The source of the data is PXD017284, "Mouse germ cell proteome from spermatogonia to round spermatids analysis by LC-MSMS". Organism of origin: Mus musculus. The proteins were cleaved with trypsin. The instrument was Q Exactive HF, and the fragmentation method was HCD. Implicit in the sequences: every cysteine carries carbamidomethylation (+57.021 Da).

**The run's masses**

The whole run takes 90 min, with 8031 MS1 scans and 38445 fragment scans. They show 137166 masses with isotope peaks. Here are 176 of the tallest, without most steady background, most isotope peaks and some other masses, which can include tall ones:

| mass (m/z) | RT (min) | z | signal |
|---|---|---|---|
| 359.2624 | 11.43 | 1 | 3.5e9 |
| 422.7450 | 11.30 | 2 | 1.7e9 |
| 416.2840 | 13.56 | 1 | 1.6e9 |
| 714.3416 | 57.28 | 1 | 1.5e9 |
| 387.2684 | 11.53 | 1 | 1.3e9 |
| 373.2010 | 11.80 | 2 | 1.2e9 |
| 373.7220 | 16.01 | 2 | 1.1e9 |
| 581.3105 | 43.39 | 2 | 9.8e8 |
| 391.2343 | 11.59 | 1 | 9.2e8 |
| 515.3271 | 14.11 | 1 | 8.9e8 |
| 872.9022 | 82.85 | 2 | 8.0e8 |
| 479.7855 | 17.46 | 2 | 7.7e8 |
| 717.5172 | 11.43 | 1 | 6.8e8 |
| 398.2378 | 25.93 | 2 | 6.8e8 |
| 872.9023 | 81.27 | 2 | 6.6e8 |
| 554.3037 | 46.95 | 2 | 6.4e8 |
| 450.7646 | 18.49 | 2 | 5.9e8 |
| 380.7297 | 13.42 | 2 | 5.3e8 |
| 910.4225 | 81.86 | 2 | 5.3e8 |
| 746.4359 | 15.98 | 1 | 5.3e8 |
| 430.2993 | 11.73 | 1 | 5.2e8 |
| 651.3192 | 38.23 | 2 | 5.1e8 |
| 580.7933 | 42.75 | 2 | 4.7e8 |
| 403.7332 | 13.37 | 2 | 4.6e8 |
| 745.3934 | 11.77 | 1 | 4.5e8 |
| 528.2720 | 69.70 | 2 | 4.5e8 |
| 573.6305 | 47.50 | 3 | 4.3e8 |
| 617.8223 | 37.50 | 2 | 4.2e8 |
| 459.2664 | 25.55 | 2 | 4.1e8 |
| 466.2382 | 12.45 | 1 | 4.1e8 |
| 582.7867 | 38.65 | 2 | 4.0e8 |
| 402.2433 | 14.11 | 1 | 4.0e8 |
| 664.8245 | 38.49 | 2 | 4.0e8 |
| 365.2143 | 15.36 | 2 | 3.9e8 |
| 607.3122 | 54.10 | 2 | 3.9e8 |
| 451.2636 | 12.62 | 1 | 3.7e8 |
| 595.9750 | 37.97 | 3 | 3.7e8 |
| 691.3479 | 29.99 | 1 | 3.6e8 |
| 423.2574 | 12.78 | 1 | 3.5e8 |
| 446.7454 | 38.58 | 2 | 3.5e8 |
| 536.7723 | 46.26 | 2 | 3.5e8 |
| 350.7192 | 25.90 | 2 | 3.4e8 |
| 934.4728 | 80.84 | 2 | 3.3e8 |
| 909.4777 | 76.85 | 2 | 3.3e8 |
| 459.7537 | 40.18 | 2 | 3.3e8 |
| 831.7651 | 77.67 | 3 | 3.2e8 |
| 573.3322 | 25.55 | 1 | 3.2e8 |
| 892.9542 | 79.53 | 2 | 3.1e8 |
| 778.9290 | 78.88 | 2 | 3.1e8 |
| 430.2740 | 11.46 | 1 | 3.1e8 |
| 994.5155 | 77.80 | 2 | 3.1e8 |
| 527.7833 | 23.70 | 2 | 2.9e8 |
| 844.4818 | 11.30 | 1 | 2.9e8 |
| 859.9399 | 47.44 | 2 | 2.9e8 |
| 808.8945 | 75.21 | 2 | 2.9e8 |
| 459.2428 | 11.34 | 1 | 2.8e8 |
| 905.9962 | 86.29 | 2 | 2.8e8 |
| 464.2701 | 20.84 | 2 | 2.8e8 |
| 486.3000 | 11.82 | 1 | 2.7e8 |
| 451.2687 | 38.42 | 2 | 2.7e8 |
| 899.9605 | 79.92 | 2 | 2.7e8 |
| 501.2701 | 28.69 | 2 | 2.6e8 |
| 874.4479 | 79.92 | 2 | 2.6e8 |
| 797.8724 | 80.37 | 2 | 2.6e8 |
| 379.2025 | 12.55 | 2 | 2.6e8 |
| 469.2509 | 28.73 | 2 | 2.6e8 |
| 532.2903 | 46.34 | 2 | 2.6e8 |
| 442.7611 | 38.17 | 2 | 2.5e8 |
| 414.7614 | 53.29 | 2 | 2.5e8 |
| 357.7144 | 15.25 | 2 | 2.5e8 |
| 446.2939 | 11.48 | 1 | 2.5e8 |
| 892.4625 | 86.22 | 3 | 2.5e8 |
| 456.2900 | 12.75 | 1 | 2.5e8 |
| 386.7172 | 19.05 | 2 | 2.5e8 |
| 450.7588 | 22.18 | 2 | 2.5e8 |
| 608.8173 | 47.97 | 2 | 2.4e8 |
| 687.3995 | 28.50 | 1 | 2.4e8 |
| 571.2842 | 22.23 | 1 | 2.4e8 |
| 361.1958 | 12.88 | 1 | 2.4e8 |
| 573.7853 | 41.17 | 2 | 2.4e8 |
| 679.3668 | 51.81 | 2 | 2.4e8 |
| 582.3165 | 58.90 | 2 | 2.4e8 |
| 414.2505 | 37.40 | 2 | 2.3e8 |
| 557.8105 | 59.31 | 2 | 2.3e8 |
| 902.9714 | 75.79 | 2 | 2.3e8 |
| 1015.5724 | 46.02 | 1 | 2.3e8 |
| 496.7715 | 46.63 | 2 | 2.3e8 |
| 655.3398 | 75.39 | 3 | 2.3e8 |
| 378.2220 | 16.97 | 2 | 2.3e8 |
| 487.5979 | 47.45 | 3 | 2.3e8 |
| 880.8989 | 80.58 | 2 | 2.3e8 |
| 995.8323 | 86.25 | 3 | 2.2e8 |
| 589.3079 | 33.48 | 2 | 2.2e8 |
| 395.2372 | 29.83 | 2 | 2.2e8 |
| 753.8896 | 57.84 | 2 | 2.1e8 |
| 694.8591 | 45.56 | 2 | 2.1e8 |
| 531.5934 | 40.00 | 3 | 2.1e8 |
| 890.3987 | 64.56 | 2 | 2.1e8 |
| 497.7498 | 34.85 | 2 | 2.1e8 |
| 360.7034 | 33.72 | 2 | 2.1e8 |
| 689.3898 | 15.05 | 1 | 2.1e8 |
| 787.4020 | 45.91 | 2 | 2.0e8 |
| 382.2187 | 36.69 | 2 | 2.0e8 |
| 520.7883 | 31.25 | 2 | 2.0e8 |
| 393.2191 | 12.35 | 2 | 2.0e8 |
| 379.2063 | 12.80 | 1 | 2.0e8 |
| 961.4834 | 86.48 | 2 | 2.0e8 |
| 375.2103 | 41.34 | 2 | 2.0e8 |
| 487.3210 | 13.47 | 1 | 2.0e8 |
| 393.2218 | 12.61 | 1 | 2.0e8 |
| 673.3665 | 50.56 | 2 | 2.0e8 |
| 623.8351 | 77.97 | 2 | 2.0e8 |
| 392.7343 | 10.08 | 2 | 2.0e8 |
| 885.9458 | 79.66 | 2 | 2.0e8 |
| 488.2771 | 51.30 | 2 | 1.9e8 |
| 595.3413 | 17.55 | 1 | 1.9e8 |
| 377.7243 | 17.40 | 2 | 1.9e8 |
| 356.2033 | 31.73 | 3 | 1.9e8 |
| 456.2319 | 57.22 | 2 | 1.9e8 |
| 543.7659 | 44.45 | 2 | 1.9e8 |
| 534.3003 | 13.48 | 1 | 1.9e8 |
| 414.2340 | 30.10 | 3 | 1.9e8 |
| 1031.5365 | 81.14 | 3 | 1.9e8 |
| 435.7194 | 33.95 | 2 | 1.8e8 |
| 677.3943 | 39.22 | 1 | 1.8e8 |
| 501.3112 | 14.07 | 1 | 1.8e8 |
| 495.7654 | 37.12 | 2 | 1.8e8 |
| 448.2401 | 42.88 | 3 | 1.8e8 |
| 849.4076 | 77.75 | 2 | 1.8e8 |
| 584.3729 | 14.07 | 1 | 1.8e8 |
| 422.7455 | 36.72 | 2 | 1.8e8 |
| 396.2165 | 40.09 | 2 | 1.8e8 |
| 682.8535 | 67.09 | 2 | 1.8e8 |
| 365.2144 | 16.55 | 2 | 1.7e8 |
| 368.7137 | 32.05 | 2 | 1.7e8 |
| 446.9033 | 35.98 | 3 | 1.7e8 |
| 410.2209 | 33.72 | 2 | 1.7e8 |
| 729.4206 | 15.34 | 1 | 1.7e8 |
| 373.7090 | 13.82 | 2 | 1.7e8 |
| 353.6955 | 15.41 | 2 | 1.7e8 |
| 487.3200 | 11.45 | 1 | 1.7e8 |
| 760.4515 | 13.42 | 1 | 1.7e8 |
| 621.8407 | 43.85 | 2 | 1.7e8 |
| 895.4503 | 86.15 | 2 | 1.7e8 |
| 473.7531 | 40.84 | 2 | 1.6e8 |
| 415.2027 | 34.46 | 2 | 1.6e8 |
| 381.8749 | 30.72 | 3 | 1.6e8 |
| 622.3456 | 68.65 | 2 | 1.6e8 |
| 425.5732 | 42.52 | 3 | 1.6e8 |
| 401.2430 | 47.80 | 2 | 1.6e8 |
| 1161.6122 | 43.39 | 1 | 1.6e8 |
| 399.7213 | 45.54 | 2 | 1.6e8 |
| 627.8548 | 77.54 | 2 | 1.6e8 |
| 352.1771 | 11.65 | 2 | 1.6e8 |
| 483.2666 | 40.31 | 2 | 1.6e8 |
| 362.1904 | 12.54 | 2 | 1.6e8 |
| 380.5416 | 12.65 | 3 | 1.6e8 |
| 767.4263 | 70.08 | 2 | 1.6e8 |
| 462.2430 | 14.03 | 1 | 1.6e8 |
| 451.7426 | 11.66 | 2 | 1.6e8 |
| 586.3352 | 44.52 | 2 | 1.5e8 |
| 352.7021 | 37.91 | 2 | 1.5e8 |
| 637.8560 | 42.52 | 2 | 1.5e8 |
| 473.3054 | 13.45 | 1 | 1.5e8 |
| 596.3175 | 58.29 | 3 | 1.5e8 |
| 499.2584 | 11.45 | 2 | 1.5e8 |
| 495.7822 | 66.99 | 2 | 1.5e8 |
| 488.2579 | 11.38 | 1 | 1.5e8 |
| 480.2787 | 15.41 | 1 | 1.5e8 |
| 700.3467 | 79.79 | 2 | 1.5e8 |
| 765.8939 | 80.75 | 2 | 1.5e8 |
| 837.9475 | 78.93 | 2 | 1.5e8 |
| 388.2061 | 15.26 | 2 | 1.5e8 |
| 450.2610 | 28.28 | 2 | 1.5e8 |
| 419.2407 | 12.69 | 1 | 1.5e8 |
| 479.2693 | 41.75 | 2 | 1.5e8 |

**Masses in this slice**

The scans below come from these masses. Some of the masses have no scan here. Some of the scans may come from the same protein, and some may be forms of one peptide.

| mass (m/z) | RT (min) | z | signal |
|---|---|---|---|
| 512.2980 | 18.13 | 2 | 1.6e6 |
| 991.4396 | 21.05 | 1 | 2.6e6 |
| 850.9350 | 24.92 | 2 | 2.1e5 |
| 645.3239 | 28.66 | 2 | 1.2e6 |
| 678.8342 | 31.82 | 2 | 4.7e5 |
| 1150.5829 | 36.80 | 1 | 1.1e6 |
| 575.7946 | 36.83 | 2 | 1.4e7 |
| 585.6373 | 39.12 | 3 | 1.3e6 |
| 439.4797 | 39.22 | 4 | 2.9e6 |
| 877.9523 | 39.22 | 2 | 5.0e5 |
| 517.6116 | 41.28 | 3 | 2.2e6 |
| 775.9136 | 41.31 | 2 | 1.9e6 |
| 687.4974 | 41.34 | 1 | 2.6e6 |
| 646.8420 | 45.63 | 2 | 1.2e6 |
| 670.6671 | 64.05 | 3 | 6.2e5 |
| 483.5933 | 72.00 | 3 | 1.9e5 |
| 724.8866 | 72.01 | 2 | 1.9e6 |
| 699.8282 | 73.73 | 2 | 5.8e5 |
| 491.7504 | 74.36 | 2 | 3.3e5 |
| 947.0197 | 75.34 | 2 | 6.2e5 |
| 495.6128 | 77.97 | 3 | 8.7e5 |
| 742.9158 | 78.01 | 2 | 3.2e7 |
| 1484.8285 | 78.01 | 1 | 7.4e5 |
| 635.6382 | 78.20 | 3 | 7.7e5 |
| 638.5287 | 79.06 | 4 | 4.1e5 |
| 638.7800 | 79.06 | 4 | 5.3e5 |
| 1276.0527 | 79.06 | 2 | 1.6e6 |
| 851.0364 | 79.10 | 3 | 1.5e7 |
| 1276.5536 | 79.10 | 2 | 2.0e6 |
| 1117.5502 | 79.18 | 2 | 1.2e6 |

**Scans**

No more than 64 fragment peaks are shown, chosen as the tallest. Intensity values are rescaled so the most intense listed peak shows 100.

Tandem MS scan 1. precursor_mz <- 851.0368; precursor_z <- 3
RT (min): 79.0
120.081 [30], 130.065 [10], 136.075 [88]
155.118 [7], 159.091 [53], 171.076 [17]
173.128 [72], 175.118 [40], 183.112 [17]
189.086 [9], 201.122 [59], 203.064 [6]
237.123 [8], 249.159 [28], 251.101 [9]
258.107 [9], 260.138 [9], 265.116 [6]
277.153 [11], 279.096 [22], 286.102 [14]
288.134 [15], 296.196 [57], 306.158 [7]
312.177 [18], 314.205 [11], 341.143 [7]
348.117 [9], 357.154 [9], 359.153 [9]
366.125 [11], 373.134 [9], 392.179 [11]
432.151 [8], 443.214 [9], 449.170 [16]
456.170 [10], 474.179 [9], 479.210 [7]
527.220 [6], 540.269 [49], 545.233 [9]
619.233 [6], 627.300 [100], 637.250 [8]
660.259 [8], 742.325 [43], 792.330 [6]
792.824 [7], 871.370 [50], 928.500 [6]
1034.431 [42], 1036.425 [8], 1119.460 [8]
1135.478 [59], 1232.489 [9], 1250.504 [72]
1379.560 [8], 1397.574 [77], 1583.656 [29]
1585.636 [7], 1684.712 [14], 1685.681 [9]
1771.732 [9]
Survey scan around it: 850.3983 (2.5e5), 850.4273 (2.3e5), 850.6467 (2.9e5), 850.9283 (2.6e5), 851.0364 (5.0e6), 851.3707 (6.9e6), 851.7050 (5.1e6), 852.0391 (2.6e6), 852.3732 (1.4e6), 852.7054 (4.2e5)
Best match: LSIYDSTSTWFDTYEDSPMHR (99%)
Assigned peaks:
120.08  immonium F
136.08  immonium Y
159.09  immonium W
171.08  internal ST-H2O
173.13  a2
175.12  y1
183.11  b2-H2O
189.09  internal ST
201.12  b2
203.06  internal DS
237.12  internal TY-CO
249.16  internal IY-CO
251.10  internal YD-CO
260.14  internal TW-CO
265.12  internal TY
277.15  internal IY
279.10  internal YD
288.13  internal TW
296.20  b3-H2O
312.18  y2
314.21  b3
392.18  internal IYD
443.21  y3
479.21  internal SIYD
540.27  y4
627.30  y5
742.33  y6
792.33  y12^2+
792.82  y12^2+ M+1
871.37  y7
1034.43  y8
1119.46  y18^2+
1135.48  y9
1232.49  y10-H2O
1250.50  y10
1379.56  y11-H2O
1397.57  y11
1583.66  y12
1684.71  y13
1771.73  y14

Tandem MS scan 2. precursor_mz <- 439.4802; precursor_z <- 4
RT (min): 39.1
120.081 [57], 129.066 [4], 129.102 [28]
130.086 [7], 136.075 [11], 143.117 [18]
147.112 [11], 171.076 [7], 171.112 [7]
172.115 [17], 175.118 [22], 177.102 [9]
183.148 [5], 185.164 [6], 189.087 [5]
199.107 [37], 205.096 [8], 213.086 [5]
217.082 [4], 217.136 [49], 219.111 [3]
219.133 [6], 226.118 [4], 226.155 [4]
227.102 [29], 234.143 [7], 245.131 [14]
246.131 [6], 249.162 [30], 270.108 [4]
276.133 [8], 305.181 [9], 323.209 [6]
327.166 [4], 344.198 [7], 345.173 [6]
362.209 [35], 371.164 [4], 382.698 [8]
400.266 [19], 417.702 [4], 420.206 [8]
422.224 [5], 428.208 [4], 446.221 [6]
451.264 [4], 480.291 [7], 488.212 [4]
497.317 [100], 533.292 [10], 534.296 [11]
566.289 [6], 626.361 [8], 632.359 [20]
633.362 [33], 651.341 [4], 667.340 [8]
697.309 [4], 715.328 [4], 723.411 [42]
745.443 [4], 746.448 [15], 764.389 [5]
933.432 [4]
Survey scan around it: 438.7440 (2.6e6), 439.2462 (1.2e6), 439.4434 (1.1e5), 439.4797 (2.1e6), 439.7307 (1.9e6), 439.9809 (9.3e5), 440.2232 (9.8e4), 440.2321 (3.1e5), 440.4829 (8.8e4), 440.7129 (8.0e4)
Best match: TDKTPDGFAVPEPPKR (99%)
Assigned peaks:
120.08  immonium F
143.12  internal AV-CO
171.11  internal AV
175.12  y1
177.10  internal GF-CO
189.09  a2
199.11  internal TP
205.10  internal GF
213.09  internal PD
217.08  b2
219.11  internal FA
226.16  internal PK
227.10  internal PE
249.16  y4^2+
270.11  internal PDG
276.13  internal GFA
323.21  internal PPK
327.17  b3-H2O
345.17  b3
362.21  y6^2+
400.27  y3
428.21  b4-H2O
446.22  b4
480.29  y4-NH3
488.21  internal PDGFA
497.32  y4
626.36  y5
697.31  b7-H2O
715.33  b7
723.41  y6
933.43  b9

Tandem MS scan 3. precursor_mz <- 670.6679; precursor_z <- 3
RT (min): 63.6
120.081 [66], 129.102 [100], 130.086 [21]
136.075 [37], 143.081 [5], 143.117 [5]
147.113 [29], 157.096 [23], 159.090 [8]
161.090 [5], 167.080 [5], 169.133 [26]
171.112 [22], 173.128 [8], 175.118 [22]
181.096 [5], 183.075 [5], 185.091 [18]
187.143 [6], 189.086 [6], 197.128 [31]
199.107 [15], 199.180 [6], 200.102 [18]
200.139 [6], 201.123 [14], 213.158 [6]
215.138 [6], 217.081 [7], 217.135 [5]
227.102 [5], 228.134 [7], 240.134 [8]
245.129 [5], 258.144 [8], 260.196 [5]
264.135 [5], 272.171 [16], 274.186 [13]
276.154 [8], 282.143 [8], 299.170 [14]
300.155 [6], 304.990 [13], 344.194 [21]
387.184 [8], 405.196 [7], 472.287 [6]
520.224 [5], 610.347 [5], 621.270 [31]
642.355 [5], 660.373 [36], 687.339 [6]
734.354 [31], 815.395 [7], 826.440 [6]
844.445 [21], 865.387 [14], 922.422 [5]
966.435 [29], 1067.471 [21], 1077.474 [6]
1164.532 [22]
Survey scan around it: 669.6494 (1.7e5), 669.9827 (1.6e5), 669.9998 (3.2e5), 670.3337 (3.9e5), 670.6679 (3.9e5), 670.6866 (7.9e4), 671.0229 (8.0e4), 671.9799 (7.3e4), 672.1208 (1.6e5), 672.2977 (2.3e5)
Best match: STKPVFPSPTTMLTDEEK with an M+2 precursor (99%)
Assigned peaks:
120.08  immonium F
129.10  y1-H2O
130.09  y1-NH3
147.11  y1
157.10  internal PS-CO
159.09  b3^2+
161.09  a2
167.08  internal PS-H2O
169.13  internal PV-CO
185.09  internal PS
187.14  internal LT-CO
189.09  b2
197.13  internal PV
199.11  b4-NH3^2+
215.14  internal LT
217.08  internal TD
245.13  internal FP
258.14  y2-H2O
264.14  internal PSP-H2O
276.15  y2
282.14  internal PSP
299.17  b3-H2O
300.16  b3-NH3
344.19  internal PVF
387.18  y3-H2O
405.20  y3
472.29  internal KPVF
520.22  y4
621.27  y5
642.36  b6-H2O
660.37  b6
734.35  y6
826.44  b8-H2O
844.45  b8
865.39  y7
922.42  b17-H2O^2+
966.44  y8
1067.47  y9
1164.53  y10

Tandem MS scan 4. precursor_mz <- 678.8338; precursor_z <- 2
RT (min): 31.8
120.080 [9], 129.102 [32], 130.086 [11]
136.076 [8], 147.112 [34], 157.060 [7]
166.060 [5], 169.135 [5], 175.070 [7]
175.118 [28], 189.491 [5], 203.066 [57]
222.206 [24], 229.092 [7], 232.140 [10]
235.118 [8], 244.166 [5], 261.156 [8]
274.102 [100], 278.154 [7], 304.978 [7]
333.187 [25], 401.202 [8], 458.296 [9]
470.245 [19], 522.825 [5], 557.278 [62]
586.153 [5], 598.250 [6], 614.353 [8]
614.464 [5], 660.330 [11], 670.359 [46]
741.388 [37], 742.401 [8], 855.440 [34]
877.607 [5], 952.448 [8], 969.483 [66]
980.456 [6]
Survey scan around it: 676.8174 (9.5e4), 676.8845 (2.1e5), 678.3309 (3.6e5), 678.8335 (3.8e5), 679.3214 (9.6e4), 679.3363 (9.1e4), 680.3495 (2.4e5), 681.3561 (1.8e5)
Best match: SDALNNAISHTGR with an M+1 precursor (99%)
Assigned peaks:
175.07  a2
175.12  y1
203.07  b2
229.09  internal NN
232.14  y2
274.10  b3
333.19  y3
470.25  y4
557.28  y5
598.25  b6-NH3
670.36  y6
855.44  y8
952.45  y9-NH3
969.48  y9

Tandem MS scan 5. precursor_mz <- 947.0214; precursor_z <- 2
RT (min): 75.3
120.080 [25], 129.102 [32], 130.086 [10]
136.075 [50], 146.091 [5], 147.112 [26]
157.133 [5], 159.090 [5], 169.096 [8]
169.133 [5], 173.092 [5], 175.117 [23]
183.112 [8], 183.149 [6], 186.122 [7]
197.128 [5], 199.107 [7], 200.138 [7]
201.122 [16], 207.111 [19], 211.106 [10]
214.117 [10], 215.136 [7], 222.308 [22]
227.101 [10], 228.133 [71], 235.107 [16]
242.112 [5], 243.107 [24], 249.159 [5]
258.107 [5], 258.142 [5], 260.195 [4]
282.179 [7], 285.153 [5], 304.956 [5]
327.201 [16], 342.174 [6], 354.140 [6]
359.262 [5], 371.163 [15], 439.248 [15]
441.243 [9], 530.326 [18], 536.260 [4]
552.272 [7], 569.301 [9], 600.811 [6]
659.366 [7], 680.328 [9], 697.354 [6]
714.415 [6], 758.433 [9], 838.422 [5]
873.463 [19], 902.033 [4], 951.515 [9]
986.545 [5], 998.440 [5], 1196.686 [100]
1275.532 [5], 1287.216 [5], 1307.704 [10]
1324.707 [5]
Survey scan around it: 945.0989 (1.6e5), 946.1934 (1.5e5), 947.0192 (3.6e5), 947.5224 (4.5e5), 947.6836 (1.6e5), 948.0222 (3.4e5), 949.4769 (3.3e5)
Best match: LNVNQQPLLDVEGNLVK (99%)
Assigned peaks:
129.10  y1-H2O
130.09  y1-NH3
147.11  y1
186.12  internal NV-CO
200.14  a2
211.11  b2-NH3
214.12  internal NV
228.13  b2
243.11  internal NQ
285.15  internal GNL
327.20  b3
342.17  internal VNQ
359.26  y3
371.16  internal NQQ
441.24  b4
530.33  y5
552.27  b5-NH3
569.30  b5
659.37  y6
680.33  b6-NH3
697.35  b6
758.43  y7
873.46  y8
986.55  y9
1196.69  y11
1307.70  y12-NH3

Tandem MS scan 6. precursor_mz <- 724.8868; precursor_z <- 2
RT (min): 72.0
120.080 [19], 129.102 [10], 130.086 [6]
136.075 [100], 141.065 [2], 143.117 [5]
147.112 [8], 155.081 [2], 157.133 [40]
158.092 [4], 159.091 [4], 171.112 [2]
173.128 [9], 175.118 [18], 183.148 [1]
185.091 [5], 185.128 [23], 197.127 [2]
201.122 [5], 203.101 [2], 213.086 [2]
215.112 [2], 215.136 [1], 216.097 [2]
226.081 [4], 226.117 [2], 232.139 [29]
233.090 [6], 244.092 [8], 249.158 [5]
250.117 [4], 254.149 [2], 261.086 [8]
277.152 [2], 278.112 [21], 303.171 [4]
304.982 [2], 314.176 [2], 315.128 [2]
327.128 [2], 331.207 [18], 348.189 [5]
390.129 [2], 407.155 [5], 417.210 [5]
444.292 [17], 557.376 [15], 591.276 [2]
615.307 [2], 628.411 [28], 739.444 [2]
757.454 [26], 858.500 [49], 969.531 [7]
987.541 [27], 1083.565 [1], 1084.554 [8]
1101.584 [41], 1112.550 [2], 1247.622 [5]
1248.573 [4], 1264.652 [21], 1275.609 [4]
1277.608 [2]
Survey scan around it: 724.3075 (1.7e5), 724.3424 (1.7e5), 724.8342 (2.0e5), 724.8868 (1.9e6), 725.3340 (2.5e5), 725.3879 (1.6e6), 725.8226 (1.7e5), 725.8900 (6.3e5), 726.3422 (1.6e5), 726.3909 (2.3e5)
Best match: ALYNETEALLVGR (99%)
Assigned peaks:
136.08  immonium Y
157.13  a2
158.09  y1-NH3
175.12  y1
185.13  b2
215.11  y2-NH3
216.10  internal NE-CO
226.08  internal NE-H2O
232.14  y2
244.09  internal NE
249.16  internal LY-CO
250.12  internal YN-CO
277.15  internal LY
278.11  internal YN
331.21  y3
348.19  b3
407.16  internal YNE
444.29  y4
557.38  y5
591.28  b5
628.41  y6
739.44  y7-H2O
757.45  y7
858.50  y8
969.53  y9-H2O
987.54  y9
1083.57  y10-H2O
1084.55  y10-NH3
1101.58  y10
1247.62  y11-NH3
1264.65  y11

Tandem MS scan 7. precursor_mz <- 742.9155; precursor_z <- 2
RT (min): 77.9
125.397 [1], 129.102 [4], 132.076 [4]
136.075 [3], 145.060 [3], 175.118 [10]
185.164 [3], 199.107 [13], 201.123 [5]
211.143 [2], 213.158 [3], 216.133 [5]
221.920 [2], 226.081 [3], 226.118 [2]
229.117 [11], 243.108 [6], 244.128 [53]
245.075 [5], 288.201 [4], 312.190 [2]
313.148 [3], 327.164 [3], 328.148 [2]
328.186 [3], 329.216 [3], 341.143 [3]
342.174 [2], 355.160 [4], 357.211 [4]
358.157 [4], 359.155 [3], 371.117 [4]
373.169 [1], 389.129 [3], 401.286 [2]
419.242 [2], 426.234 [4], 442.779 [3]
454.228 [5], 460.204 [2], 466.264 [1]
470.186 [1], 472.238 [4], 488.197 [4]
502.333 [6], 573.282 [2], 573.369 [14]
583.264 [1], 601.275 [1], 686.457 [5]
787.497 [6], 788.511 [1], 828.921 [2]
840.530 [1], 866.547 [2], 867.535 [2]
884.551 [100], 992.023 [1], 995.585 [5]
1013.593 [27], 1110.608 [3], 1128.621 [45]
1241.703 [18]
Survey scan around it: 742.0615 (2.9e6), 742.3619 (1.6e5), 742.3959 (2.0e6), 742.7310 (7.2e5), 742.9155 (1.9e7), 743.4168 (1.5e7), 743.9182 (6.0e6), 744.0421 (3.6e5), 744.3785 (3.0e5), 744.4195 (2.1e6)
Best match: SGVLDEPTIATILR (99%)
Assigned peaks:
145.06  b2
175.12  y1
185.16  internal VL-CO
199.11  internal PT
201.12  internal LD-CO
213.16  internal VL
216.13  a3
226.12  b3-H2O
229.12  internal LD
244.13  b3
245.08  internal DE
288.20  y2
312.19  internal PTI
328.15  internal EPT
328.19  internal VLD
329.22  a4
357.21  b4
358.16  internal LDE
401.29  y3
442.78  y8^2+
454.23  b5-H2O
472.24  b5
502.33  y4
573.28  a6
573.37  y5
583.26  b6-H2O
601.28  b6
686.46  y6
787.50  y7
866.55  y8-H2O
884.55  y8
995.59  y9-H2O
1013.59  y9
1110.61  y10-H2O
1128.62  y10
1241.70  y11

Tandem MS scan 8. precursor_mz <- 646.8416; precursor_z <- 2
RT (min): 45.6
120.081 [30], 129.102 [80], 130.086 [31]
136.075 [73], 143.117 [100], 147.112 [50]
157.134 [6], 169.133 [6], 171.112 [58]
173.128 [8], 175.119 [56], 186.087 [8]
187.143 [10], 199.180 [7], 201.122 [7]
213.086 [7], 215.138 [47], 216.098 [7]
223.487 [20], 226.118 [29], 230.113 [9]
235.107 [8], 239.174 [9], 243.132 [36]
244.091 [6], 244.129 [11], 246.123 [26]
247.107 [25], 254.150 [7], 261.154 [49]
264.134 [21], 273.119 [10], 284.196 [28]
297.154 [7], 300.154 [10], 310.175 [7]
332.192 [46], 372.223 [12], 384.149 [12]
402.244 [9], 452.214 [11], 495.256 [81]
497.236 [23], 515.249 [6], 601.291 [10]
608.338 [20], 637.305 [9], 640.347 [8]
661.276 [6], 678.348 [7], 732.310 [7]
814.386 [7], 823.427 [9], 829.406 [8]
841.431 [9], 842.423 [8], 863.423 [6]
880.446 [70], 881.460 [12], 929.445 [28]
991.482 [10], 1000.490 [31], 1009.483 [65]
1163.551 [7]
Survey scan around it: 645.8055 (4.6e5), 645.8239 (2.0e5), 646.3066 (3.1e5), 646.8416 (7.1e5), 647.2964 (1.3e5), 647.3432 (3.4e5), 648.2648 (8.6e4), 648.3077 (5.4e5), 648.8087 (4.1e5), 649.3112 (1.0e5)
Best match: GLIEGNTIYANK (99%)
Assigned peaks:
129.10  y1-H2O
130.09  y1-NH3
136.08  immonium Y
143.12  a2
147.11  y1
171.11  b2
186.09  internal AN
187.14  internal TI-CO
215.14  internal TI
216.10  internal NT
235.11  internal YA
243.13  internal IE
244.13  y2-NH3
261.15  y2
273.12  internal GNT
284.20  b3
300.15  internal IEG
332.19  y3
495.26  y4
608.34  y5
823.43  y7
863.42  y8-NH3
880.45  y8
991.48  y9-H2O
1009.48  y9

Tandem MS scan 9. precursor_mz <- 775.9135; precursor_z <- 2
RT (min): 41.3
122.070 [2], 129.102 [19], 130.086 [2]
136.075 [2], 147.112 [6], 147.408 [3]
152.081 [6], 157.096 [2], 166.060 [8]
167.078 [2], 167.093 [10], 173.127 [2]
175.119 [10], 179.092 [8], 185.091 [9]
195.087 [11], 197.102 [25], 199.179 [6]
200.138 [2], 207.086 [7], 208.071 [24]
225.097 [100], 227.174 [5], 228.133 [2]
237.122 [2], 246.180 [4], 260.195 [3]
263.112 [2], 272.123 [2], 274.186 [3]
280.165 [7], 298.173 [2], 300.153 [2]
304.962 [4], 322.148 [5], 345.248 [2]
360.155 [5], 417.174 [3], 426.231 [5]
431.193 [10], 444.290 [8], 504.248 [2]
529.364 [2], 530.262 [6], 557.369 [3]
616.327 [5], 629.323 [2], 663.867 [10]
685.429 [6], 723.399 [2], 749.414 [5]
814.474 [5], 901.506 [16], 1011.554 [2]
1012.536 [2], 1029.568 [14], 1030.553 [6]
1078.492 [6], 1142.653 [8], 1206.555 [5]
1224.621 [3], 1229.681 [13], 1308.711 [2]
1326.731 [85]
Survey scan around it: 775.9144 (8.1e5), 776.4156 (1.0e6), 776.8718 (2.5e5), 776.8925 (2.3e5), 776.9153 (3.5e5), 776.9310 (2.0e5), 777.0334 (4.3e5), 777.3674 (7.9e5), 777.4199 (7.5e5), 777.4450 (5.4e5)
Best match: SHPSLQSEQIGIVR (99%)
Assigned peaks:
157.10  internal PS-CO
175.12  y1
185.09  internal PS
197.10  a2
207.09  b2-H2O
225.10  b2
274.19  y2
280.17  internal PSL-H2O
298.17  internal PSL
322.15  b3
426.23  internal PSLQ
444.29  y4
504.25  b5-H2O
557.37  y5
663.87  y12^2+
685.43  y6
723.40  y13-H2O^2+
814.47  y7
901.51  y8
1011.55  y9-H2O
1012.54  y9-NH3
1029.57  y9
1142.65  y10
1229.68  y11
1308.71  y12-H2O
1326.73  y12

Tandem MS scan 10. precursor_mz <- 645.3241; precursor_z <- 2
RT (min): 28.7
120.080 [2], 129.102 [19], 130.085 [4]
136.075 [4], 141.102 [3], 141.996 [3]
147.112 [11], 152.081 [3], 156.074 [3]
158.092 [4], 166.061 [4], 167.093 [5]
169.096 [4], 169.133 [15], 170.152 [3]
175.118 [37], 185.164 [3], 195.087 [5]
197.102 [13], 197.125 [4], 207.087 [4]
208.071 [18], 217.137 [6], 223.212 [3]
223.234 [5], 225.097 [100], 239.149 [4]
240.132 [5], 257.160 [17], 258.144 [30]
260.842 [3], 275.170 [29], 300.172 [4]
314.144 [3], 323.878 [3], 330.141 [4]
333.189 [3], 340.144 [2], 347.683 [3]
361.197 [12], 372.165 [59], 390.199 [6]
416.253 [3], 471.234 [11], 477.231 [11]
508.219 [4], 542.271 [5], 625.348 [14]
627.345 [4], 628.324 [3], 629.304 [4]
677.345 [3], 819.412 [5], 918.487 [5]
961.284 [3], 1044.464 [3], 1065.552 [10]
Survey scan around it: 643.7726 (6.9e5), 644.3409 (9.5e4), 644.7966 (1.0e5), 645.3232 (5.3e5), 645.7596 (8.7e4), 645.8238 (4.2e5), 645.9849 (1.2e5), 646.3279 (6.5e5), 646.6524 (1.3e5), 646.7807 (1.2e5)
Best match: SHFVAASLSN[+0.9840]QK (99%)
Assigned peaks:
120.08  immonium F
129.10  y1-H2O
130.09  y1-NH3
147.11  y1
197.10  a2
207.09  b2-H2O
225.10  b2
257.16  y2-H2O
258.14  y2-NH3
275.17  y2
372.17  b3
390.20  y3
471.23  b4
477.23  y4
542.27  b5
677.35  y6
819.41  y8
918.49  y9
1065.55  y10

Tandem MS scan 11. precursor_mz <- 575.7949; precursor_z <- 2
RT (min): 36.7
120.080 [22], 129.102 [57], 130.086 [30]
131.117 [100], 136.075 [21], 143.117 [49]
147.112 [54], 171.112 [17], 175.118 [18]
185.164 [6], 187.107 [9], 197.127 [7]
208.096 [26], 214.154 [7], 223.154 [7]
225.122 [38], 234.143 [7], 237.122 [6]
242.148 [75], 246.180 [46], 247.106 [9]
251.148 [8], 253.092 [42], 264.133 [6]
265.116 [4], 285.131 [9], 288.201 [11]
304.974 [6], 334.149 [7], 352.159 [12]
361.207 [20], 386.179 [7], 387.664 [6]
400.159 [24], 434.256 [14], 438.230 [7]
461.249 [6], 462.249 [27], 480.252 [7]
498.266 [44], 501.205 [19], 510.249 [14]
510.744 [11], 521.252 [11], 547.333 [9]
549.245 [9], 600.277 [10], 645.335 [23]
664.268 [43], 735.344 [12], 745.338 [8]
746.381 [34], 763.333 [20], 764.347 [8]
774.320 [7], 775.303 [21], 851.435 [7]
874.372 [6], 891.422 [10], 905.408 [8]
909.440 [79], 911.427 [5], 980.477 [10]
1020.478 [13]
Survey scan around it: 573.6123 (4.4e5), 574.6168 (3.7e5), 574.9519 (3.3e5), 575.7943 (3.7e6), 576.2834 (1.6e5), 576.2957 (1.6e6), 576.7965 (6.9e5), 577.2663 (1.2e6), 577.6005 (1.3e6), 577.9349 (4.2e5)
Best match: LQYTFHDVK (99%)
Assigned peaks:
120.08  immonium F
129.10  y1-H2O
130.09  y1-NH3
136.08  immonium Y
147.11  y1
214.15  a2
225.12  b2-NH3
237.12  internal YT-CO
242.15  b2
246.18  y2
247.11  internal YT-H2O
253.09  internal HD
265.12  internal YT
285.13  internal FH
352.16  internal HDV
361.21  y3
386.18  internal TFH
400.16  internal FHD
480.25  y4-H2O
498.27  y4
501.21  internal TFHD
510.25  y8-H2O^2+
510.74  y8-NH3^2+
549.25  internal YTFH
645.34  y5
746.38  y6
891.42  y7-H2O
905.41  b7
909.44  y7
1020.48  y8-NH3

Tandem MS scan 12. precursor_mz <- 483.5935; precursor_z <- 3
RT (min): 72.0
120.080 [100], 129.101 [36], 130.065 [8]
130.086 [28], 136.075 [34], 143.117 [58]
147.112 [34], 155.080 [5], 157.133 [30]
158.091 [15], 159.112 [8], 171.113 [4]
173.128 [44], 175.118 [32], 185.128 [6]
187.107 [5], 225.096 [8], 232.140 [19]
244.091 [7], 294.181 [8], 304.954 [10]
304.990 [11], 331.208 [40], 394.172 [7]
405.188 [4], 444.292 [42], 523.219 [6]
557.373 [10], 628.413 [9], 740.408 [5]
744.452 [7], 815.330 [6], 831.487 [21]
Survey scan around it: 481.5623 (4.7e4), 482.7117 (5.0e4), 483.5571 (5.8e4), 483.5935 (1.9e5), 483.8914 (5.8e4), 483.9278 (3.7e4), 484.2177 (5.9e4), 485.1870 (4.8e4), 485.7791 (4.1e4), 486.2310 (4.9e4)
Same neutral mass as scan 6, in a different charge state and at about the same time. The peaks in common include that scan's b2, y1, y2, y3, y4, y5 and y6.
Best match: ALYNETEALLVGR (99%)
Assigned peaks:
136.08  immonium Y
157.13  a2
158.09  y1-NH3
175.12  y1
185.13  b2
232.14  y2
331.21  y3
444.29  y4
557.37  y5
628.41  y6

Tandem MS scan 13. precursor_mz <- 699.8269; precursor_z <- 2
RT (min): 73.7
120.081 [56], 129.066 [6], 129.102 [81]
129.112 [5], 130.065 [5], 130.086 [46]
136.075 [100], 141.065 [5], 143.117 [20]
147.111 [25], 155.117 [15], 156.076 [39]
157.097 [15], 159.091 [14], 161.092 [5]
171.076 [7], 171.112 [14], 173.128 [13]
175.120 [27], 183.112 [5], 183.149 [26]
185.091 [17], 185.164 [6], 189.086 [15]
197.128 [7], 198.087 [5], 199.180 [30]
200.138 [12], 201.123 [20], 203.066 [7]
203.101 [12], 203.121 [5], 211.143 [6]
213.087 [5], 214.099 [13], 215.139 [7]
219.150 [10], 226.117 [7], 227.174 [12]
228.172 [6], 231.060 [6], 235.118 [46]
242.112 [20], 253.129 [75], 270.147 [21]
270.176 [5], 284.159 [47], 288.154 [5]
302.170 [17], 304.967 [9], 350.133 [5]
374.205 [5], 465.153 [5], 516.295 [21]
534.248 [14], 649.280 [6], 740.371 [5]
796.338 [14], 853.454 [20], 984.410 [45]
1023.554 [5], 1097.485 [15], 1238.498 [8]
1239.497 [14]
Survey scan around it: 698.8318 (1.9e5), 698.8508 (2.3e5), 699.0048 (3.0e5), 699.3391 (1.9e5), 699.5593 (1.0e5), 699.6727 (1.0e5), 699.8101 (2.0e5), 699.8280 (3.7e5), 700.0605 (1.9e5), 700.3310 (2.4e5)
Best match: TSLIGMFDSDANK (99%)
Assigned peaks:
120.08  immonium F
129.10  y1-H2O
130.09  y1-NH3
147.11  y1
161.09  a2
171.08  b2-H2O
189.09  b2
284.16  b3-H2O
302.17  b3
350.13  internal FDS
534.25  y5
649.28  y6
796.34  y7
984.41  y9
1097.49  y10

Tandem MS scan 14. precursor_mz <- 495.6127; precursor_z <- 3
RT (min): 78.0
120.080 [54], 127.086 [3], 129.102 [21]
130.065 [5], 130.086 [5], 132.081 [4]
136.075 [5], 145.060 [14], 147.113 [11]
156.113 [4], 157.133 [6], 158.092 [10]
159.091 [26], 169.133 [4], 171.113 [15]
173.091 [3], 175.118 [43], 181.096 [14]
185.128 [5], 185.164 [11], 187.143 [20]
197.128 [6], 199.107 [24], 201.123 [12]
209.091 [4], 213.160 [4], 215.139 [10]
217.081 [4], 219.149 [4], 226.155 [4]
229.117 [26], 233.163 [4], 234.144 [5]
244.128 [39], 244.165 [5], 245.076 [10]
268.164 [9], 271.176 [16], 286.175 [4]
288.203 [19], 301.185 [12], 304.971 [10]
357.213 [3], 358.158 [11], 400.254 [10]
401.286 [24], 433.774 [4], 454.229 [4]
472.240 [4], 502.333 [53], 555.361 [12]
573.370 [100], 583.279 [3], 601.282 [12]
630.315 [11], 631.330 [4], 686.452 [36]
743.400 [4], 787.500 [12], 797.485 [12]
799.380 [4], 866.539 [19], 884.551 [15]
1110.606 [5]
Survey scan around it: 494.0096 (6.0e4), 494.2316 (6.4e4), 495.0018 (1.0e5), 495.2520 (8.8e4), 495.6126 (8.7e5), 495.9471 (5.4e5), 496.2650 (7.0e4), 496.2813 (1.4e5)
The same neutral mass as scan 7, in a different charge state and at about the same time. Shared peaks include scan 7's y1, y2, y3, y4, y5, y6, y7 and y8.
Best match: SGVLDEPTIATILR (99%)
Assigned peaks:
145.06  b2
157.13  internal IA-CO
158.09  y1-NH3
171.11  internal PT-CO
173.09  internal AT
175.12  y1
181.10  internal PT-H2O
185.13  internal IA
185.16  internal VL-CO
187.14  internal TI-CO
197.13  internal TI-H2O
199.11  internal PT
201.12  internal LD-CO
213.16  internal VL
215.14  internal TI
217.08  internal DE-CO
229.12  internal LD
244.13  b3
245.08  internal DE
268.16  internal TIA-H2O
271.18  y2-NH3
286.18  internal TIA
288.20  y2
357.21  b4
358.16  internal LDE
401.29  y3
433.77  y8-H2O^2+
454.23  b5-H2O
472.24  b5
502.33  y4
555.36  y5-H2O
573.37  y5
601.28  b6
686.45  y6
787.50  y7
799.38  b8
866.54  y8-H2O
884.55  y8
1110.61  y10-H2O

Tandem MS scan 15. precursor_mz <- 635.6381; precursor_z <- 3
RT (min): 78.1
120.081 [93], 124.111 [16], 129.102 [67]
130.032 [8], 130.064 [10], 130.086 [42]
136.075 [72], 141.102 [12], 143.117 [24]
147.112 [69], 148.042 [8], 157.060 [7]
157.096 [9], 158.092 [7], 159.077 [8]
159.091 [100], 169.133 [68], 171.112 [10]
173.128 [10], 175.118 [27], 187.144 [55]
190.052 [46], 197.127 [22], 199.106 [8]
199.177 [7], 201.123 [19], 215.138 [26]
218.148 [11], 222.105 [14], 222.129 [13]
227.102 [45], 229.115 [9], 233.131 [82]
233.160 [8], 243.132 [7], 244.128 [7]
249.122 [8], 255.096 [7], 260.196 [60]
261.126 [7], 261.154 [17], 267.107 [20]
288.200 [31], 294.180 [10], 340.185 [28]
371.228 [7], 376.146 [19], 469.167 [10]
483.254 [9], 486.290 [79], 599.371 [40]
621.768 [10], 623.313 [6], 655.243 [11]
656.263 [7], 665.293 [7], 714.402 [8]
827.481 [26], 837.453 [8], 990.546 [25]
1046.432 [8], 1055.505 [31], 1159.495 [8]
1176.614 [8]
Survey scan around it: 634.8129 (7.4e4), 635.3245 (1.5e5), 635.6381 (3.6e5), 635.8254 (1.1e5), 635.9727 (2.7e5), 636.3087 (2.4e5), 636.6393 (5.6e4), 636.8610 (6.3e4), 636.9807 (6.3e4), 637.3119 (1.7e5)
Best match: M[+15.9949]ISDEHWYLDLPELK (99%)
Assigned peaks:
129.10  y1-H2O
130.09  y1-NH3
136.08  immonium Y
147.11  y1
159.09  immonium W
173.13  internal IS-CO
197.13  b2-CH4SO
199.11  internal PE-CO
201.12  internal IS
215.14  internal EL-CO
227.10  internal PE
229.12  internal LD
233.13  a2
243.13  internal EL
260.20  y2
261.13  b2
267.11  internal EH
340.19  internal LPE
371.23  y3-H2O
469.17  internal SDEH
486.29  y4
599.37  y5
714.40  y6
827.48  y7
990.55  y8
1176.61  y9

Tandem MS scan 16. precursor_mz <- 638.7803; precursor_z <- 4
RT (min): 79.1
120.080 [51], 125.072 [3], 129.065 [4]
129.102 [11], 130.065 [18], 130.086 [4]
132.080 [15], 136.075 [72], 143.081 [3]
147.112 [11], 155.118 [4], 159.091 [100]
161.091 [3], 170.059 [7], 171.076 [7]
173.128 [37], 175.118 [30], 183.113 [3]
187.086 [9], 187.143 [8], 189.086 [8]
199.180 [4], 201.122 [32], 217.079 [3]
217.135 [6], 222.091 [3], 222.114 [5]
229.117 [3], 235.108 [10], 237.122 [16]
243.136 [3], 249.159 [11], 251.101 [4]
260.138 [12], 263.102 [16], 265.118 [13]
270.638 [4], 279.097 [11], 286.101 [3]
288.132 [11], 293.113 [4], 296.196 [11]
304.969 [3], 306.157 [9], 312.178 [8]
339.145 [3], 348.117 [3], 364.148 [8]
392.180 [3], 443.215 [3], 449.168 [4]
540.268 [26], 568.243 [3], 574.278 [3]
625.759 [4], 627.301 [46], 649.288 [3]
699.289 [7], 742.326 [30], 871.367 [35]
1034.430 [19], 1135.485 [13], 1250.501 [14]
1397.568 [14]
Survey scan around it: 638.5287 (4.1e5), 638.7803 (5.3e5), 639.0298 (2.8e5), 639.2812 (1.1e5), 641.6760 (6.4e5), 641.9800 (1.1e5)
Best match: LSIYDSTSTWFDTYEDSPMHR with an M+1 precursor (99%)
Assigned peaks:
120.08  immonium F
136.08  immonium Y
159.09  immonium W
161.09  internal ST-CO
171.08  internal ST-H2O
173.13  a2
175.12  y1
183.11  b2-H2O
189.09  internal ST
201.12  b2
217.08  internal DT
222.11  y3^2+
235.11  internal FD-CO
237.12  internal TY-CO
251.10  internal YD-CO
260.14  internal TW-CO
263.10  internal FD
265.12  internal TY
270.64  y4^2+
279.10  internal YD
288.13  internal TW
293.11  internal YE
296.20  b3-H2O
312.18  y2
364.15  internal FDT
392.18  internal IYD
443.22  y3
540.27  y4
568.24  y9^2+
574.28  b5-H2O
625.76  y10^2+
627.30  y5
699.29  y11^2+
742.33  y6
871.37  y7
1034.43  y8
1135.49  y9
1250.50  y10
1397.57  y11

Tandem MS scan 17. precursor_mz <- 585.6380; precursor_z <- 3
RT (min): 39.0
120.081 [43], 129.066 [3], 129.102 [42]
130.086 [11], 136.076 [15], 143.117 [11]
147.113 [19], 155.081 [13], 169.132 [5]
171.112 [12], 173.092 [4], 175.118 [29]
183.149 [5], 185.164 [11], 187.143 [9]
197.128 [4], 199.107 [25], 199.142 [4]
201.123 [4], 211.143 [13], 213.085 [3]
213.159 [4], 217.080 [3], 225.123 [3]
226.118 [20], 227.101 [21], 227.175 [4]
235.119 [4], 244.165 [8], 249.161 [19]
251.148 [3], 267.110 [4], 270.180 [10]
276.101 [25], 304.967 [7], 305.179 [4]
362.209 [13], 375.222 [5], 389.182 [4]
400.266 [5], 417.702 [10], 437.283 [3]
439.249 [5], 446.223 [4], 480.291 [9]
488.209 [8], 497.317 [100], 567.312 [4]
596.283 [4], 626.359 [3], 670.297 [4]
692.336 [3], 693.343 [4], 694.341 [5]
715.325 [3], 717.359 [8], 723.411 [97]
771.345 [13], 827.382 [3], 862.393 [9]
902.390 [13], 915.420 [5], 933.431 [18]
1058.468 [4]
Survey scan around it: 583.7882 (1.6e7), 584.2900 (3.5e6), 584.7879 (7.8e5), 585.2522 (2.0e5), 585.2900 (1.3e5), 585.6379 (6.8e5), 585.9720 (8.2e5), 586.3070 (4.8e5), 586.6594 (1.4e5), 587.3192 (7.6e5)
Same neutral mass as scan 2, at another charge and at about the same time. Recurring here: scan 2's b9, y1, y3, y4, y4^2+, y5, y6 and y6^2+.
Best match: TDKTPDGFAVPEPPKR (99%)
Assigned peaks:
120.08  immonium F
143.12  internal AV-CO
169.13  internal VP-CO
171.11  internal AV
173.09  b3^2+
175.12  y1
197.13  internal VP
199.11  internal TP
213.09  internal PD
217.08  b2
227.10  internal PE
249.16  y4^2+
362.21  y6^2+
400.27  y3
446.22  b4
480.29  y4-NH3
488.21  internal PDGFA
497.32  y4
626.36  y5
715.33  b7
723.41  y6
862.39  b8
915.42  b9-H2O
933.43  b9

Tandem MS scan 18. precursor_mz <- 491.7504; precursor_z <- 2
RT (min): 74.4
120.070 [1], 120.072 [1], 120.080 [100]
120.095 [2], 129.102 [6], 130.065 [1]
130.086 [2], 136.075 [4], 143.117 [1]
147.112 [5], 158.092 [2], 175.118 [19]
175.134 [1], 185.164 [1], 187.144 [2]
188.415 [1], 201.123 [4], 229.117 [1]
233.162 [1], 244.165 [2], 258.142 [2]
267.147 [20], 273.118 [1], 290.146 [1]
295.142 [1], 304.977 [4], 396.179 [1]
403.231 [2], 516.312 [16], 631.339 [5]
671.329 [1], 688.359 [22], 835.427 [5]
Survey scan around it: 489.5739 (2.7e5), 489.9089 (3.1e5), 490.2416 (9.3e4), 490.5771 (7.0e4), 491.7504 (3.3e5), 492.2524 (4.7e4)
Best match: FFGN[+0.9840]ILDR (99%)
Assigned peaks:
120.08  immonium F
158.09  y1-NH3
175.12  y1
201.12  internal N[+0.9840]I-CO
229.12  internal N[+0.9840]I
267.15  a2
273.12  y2-NH3
290.15  y2
295.14  b2
403.23  y3
516.31  y4
631.34  y5
671.33  y6-NH3
688.36  y6
835.43  y7

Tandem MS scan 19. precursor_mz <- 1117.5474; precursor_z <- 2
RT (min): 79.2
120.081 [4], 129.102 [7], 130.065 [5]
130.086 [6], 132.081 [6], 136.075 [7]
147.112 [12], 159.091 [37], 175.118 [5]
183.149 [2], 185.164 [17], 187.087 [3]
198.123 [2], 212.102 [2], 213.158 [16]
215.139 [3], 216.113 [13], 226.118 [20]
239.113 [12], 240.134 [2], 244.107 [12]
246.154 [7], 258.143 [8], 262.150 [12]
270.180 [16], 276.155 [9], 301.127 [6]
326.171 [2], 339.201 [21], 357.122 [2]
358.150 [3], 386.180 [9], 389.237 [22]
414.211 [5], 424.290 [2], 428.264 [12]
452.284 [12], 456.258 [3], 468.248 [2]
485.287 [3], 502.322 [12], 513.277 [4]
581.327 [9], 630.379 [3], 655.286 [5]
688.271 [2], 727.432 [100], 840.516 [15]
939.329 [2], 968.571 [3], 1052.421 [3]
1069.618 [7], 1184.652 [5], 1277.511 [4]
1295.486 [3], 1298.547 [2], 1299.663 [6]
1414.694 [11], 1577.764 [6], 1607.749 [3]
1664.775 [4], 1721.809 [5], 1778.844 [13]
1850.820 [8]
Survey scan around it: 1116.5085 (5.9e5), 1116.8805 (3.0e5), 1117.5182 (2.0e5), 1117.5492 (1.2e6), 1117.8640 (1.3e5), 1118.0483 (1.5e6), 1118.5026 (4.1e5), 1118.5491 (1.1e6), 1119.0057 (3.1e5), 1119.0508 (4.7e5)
Best match: VLGWGGSYDDDTQLPQILEK (99%)
Assigned peaks:
129.10  y1-H2O
130.09  y1-NH3
136.08  immonium Y
147.11  y1
159.09  immonium W
185.16  a2
198.12  internal PQ-CO
213.16  b2
216.11  internal GW-CO
226.12  internal PQ
244.11  internal GW
258.14  y2-H2O
270.18  b3
276.16  y2
301.13  internal GWG
339.20  internal QLP
358.15  internal GWGG
389.24  y3
414.21  internal LGWG
428.26  a4
452.28  internal LPQI
456.26  b4
485.29  y4-NH3
502.32  y4
513.28  b5
581.33  internal PQILE
630.38  y5
727.43  y6
840.52  y7
968.57  y8
1069.62  y9
1184.65  y10
1299.66  y11
1414.69  y12
1577.76  y13
1664.78  y14
1721.81  y15
1778.84  y16

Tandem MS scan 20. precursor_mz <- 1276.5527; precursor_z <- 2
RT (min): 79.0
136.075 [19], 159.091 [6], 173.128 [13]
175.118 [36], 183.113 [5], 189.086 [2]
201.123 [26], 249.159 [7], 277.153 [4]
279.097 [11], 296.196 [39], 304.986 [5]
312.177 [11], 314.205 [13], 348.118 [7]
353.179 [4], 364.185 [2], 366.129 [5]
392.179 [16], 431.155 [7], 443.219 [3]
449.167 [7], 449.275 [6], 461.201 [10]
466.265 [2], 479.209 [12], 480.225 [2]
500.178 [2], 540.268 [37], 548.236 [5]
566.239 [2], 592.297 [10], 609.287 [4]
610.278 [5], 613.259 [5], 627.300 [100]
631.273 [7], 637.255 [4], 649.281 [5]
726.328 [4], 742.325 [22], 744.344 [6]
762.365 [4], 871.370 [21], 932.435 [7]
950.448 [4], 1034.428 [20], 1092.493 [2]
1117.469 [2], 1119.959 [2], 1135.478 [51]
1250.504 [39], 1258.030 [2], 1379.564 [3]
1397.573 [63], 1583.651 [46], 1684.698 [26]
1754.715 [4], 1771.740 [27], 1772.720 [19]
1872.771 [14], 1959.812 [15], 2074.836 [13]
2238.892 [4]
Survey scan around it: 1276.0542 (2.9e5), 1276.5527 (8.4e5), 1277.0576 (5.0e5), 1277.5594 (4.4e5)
Best match: LSIYDSTSTWFDTYEDSPMHR with an M+1 precursor (99%)
Assigned peaks:
136.08  immonium Y
159.09  immonium W
173.13  a2
175.12  y1
183.11  b2-H2O
189.09  internal ST
201.12  b2
249.16  internal IY-CO
277.15  internal IY
279.10  internal YD
296.20  b3-H2O
312.18  y2
314.21  b3
348.12  internal YDS-H2O
364.19  internal SIY
366.13  internal YDS
392.18  internal IYD
431.16  internal DSPM
443.22  y3
479.21  internal SIYD
540.27  y4
592.30  b5
609.29  y5-H2O
610.28  y5-NH3
627.30  y5
742.33  y6
762.37  b7-H2O
871.37  y7
950.45  b9-H2O
1034.43  y8
1117.47  y9-H2O
1135.48  y9
1250.50  y10
1379.56  y11-H2O
1397.57  y11
1583.65  y12
1684.70  y13
1754.72  y14-NH3
1771.74  y14
1872.77  y15
1959.81  y16
2074.84  y17

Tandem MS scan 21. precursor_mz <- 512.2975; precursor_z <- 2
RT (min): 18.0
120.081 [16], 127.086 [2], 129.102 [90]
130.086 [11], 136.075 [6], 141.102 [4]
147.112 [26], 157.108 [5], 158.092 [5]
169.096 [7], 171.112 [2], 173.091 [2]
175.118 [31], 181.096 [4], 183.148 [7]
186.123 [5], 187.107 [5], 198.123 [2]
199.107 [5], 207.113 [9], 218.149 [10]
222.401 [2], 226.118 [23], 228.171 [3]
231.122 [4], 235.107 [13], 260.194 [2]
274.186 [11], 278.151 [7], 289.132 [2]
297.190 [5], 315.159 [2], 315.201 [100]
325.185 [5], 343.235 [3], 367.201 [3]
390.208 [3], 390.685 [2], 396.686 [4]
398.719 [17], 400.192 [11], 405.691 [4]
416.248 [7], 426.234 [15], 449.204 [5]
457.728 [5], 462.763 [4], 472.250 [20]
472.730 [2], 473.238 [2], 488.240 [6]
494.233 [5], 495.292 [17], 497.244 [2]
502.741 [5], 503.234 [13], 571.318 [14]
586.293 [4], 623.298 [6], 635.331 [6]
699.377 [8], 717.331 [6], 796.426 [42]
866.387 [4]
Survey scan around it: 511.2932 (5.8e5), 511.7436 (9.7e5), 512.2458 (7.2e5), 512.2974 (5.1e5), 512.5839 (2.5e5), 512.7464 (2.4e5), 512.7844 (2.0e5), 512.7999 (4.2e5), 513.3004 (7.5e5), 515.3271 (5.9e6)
Best match: VKPQVPAER (99%)
Assigned peaks:
157.11  y1-H2O
158.09  y1-NH3
175.12  y1
228.17  b2
325.19  internal PQV
390.21  y7-NH3^2+
398.72  y7^2+
462.76  y8^2+
472.25  y4
571.32  y5
699.38  y6
796.43  y7

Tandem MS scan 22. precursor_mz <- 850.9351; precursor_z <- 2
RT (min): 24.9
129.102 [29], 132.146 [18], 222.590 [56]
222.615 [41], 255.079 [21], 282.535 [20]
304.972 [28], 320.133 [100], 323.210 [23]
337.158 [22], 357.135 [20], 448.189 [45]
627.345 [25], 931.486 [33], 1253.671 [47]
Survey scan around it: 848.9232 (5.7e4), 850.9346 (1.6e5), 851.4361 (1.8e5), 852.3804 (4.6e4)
Best match: [-17.0265]-QHAQPPKPASESSVVR (60%); else other (40%)
Assigned peaks:
320.13  b3
337.16  internal HAQ
448.19  b4
627.35  y12^2+
931.49  y9
1253.67  y12

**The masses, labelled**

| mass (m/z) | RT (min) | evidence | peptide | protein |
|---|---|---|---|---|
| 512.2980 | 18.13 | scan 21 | VKPQVPAER | Usp8 |
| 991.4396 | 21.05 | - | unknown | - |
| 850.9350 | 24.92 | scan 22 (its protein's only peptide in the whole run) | [-17.0265]-QHAQPPKPASESSVVR (uncertain) | Tbck, if the peptide is right (rests on one peptide) |
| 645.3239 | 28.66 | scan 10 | SHFVAASLSN[+0.9840]QK | Ddx42 |
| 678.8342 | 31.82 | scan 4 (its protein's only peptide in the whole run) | SDALNNAISHTGR with an M+1 precursor | Snx33 (rests on one peptide) |
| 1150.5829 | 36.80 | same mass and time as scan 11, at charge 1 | LQYTFHDVK | Dnmt1 |
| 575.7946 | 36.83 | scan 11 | LQYTFHDVK | Dnmt1 |
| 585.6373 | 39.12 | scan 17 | TDKTPDGFAVPEPPKR | Ddx42 |
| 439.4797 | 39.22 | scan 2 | TDKTPDGFAVPEPPKR | Ddx42 |
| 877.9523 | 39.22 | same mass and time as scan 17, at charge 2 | TDKTPDGFAVPEPPKR | Ddx42 |
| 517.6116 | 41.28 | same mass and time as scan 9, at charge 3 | SHPSLQSEQIGIVR | Mycbp2 |
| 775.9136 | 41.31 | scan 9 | SHPSLQSEQIGIVR | Mycbp2 |
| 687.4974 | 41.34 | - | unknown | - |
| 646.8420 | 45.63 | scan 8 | GLIEGNTIYANK | Fbxo10 |
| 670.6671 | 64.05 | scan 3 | STKPVFPSPTTMLTDEEK with an M+2 precursor | Usp8 |
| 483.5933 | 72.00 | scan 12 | ALYNETEALLVGR | Dgkh |
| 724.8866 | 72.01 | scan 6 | ALYNETEALLVGR | Dgkh |
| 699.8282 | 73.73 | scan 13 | TSLIGMFDSDANK | Pms2 |
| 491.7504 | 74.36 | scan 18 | FFGN[+0.9840]ILDR | Dnmt1 |
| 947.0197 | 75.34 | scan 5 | LNVNQQPLLDVEGNLVK | Pms2 |
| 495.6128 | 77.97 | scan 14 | SGVLDEPTIATILR | Oxsr1 |
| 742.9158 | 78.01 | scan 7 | SGVLDEPTIATILR | Oxsr1 |
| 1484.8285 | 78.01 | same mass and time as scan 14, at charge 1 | SGVLDEPTIATILR | Oxsr1 |
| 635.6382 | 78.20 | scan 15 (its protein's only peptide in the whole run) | M[+15.9949]ISDEHWYLDLPELK | Mphosph6 (rests on one peptide) |
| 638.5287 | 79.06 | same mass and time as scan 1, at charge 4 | LSIYDSTSTWFDTYEDSPMHR | Dnmt1 |
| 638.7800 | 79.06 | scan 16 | LSIYDSTSTWFDTYEDSPMHR with an M+1 precursor | Dnmt1 |
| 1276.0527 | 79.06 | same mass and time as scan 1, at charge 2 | LSIYDSTSTWFDTYEDSPMHR | Dnmt1 |
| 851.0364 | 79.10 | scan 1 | LSIYDSTSTWFDTYEDSPMHR | Dnmt1 |
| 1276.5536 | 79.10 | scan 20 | LSIYDSTSTWFDTYEDSPMHR with an M+1 precursor | Dnmt1 |
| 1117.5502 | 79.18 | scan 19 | VLGWGGSYDDDTQLPQILEK | Dgkh |

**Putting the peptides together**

- Scans 1, 11, 16, 18 and 20: 3 peptides of DNA (cytosine-5)-methyltransferase 1 (Dnmt1, P13864). These scans cover residues 392-412, 1458-1466 and 1567-1574 of its 1620 residues.
- Scans 2, 10 and 17: 2 peptides of ATP-dependent RNA helicase DDX42 (Ddx42, Q810A7). These scans cover residues 710-721 and 907-922 of its 929 residues.
- Scans 3 and 21: 2 peptides of Ubiquitin carboxyl-terminal hydrolase 8 (Usp8, Q80U87). These scans cover residues 439-456 and 660-668 of its 1080 residues.
- Scans 5 and 13: 2 peptides of Mismatch repair endonuclease PMS2 (Pms2, P54279). These scans cover residues 357-386 of its 859 residues.
- Scans 6, 12 and 19: 2 peptides of Diacylglycerol kinase eta (Dgkh, D3YXJ0). These scans cover residues 423-442 and 1048-1060 of its 1211 residues.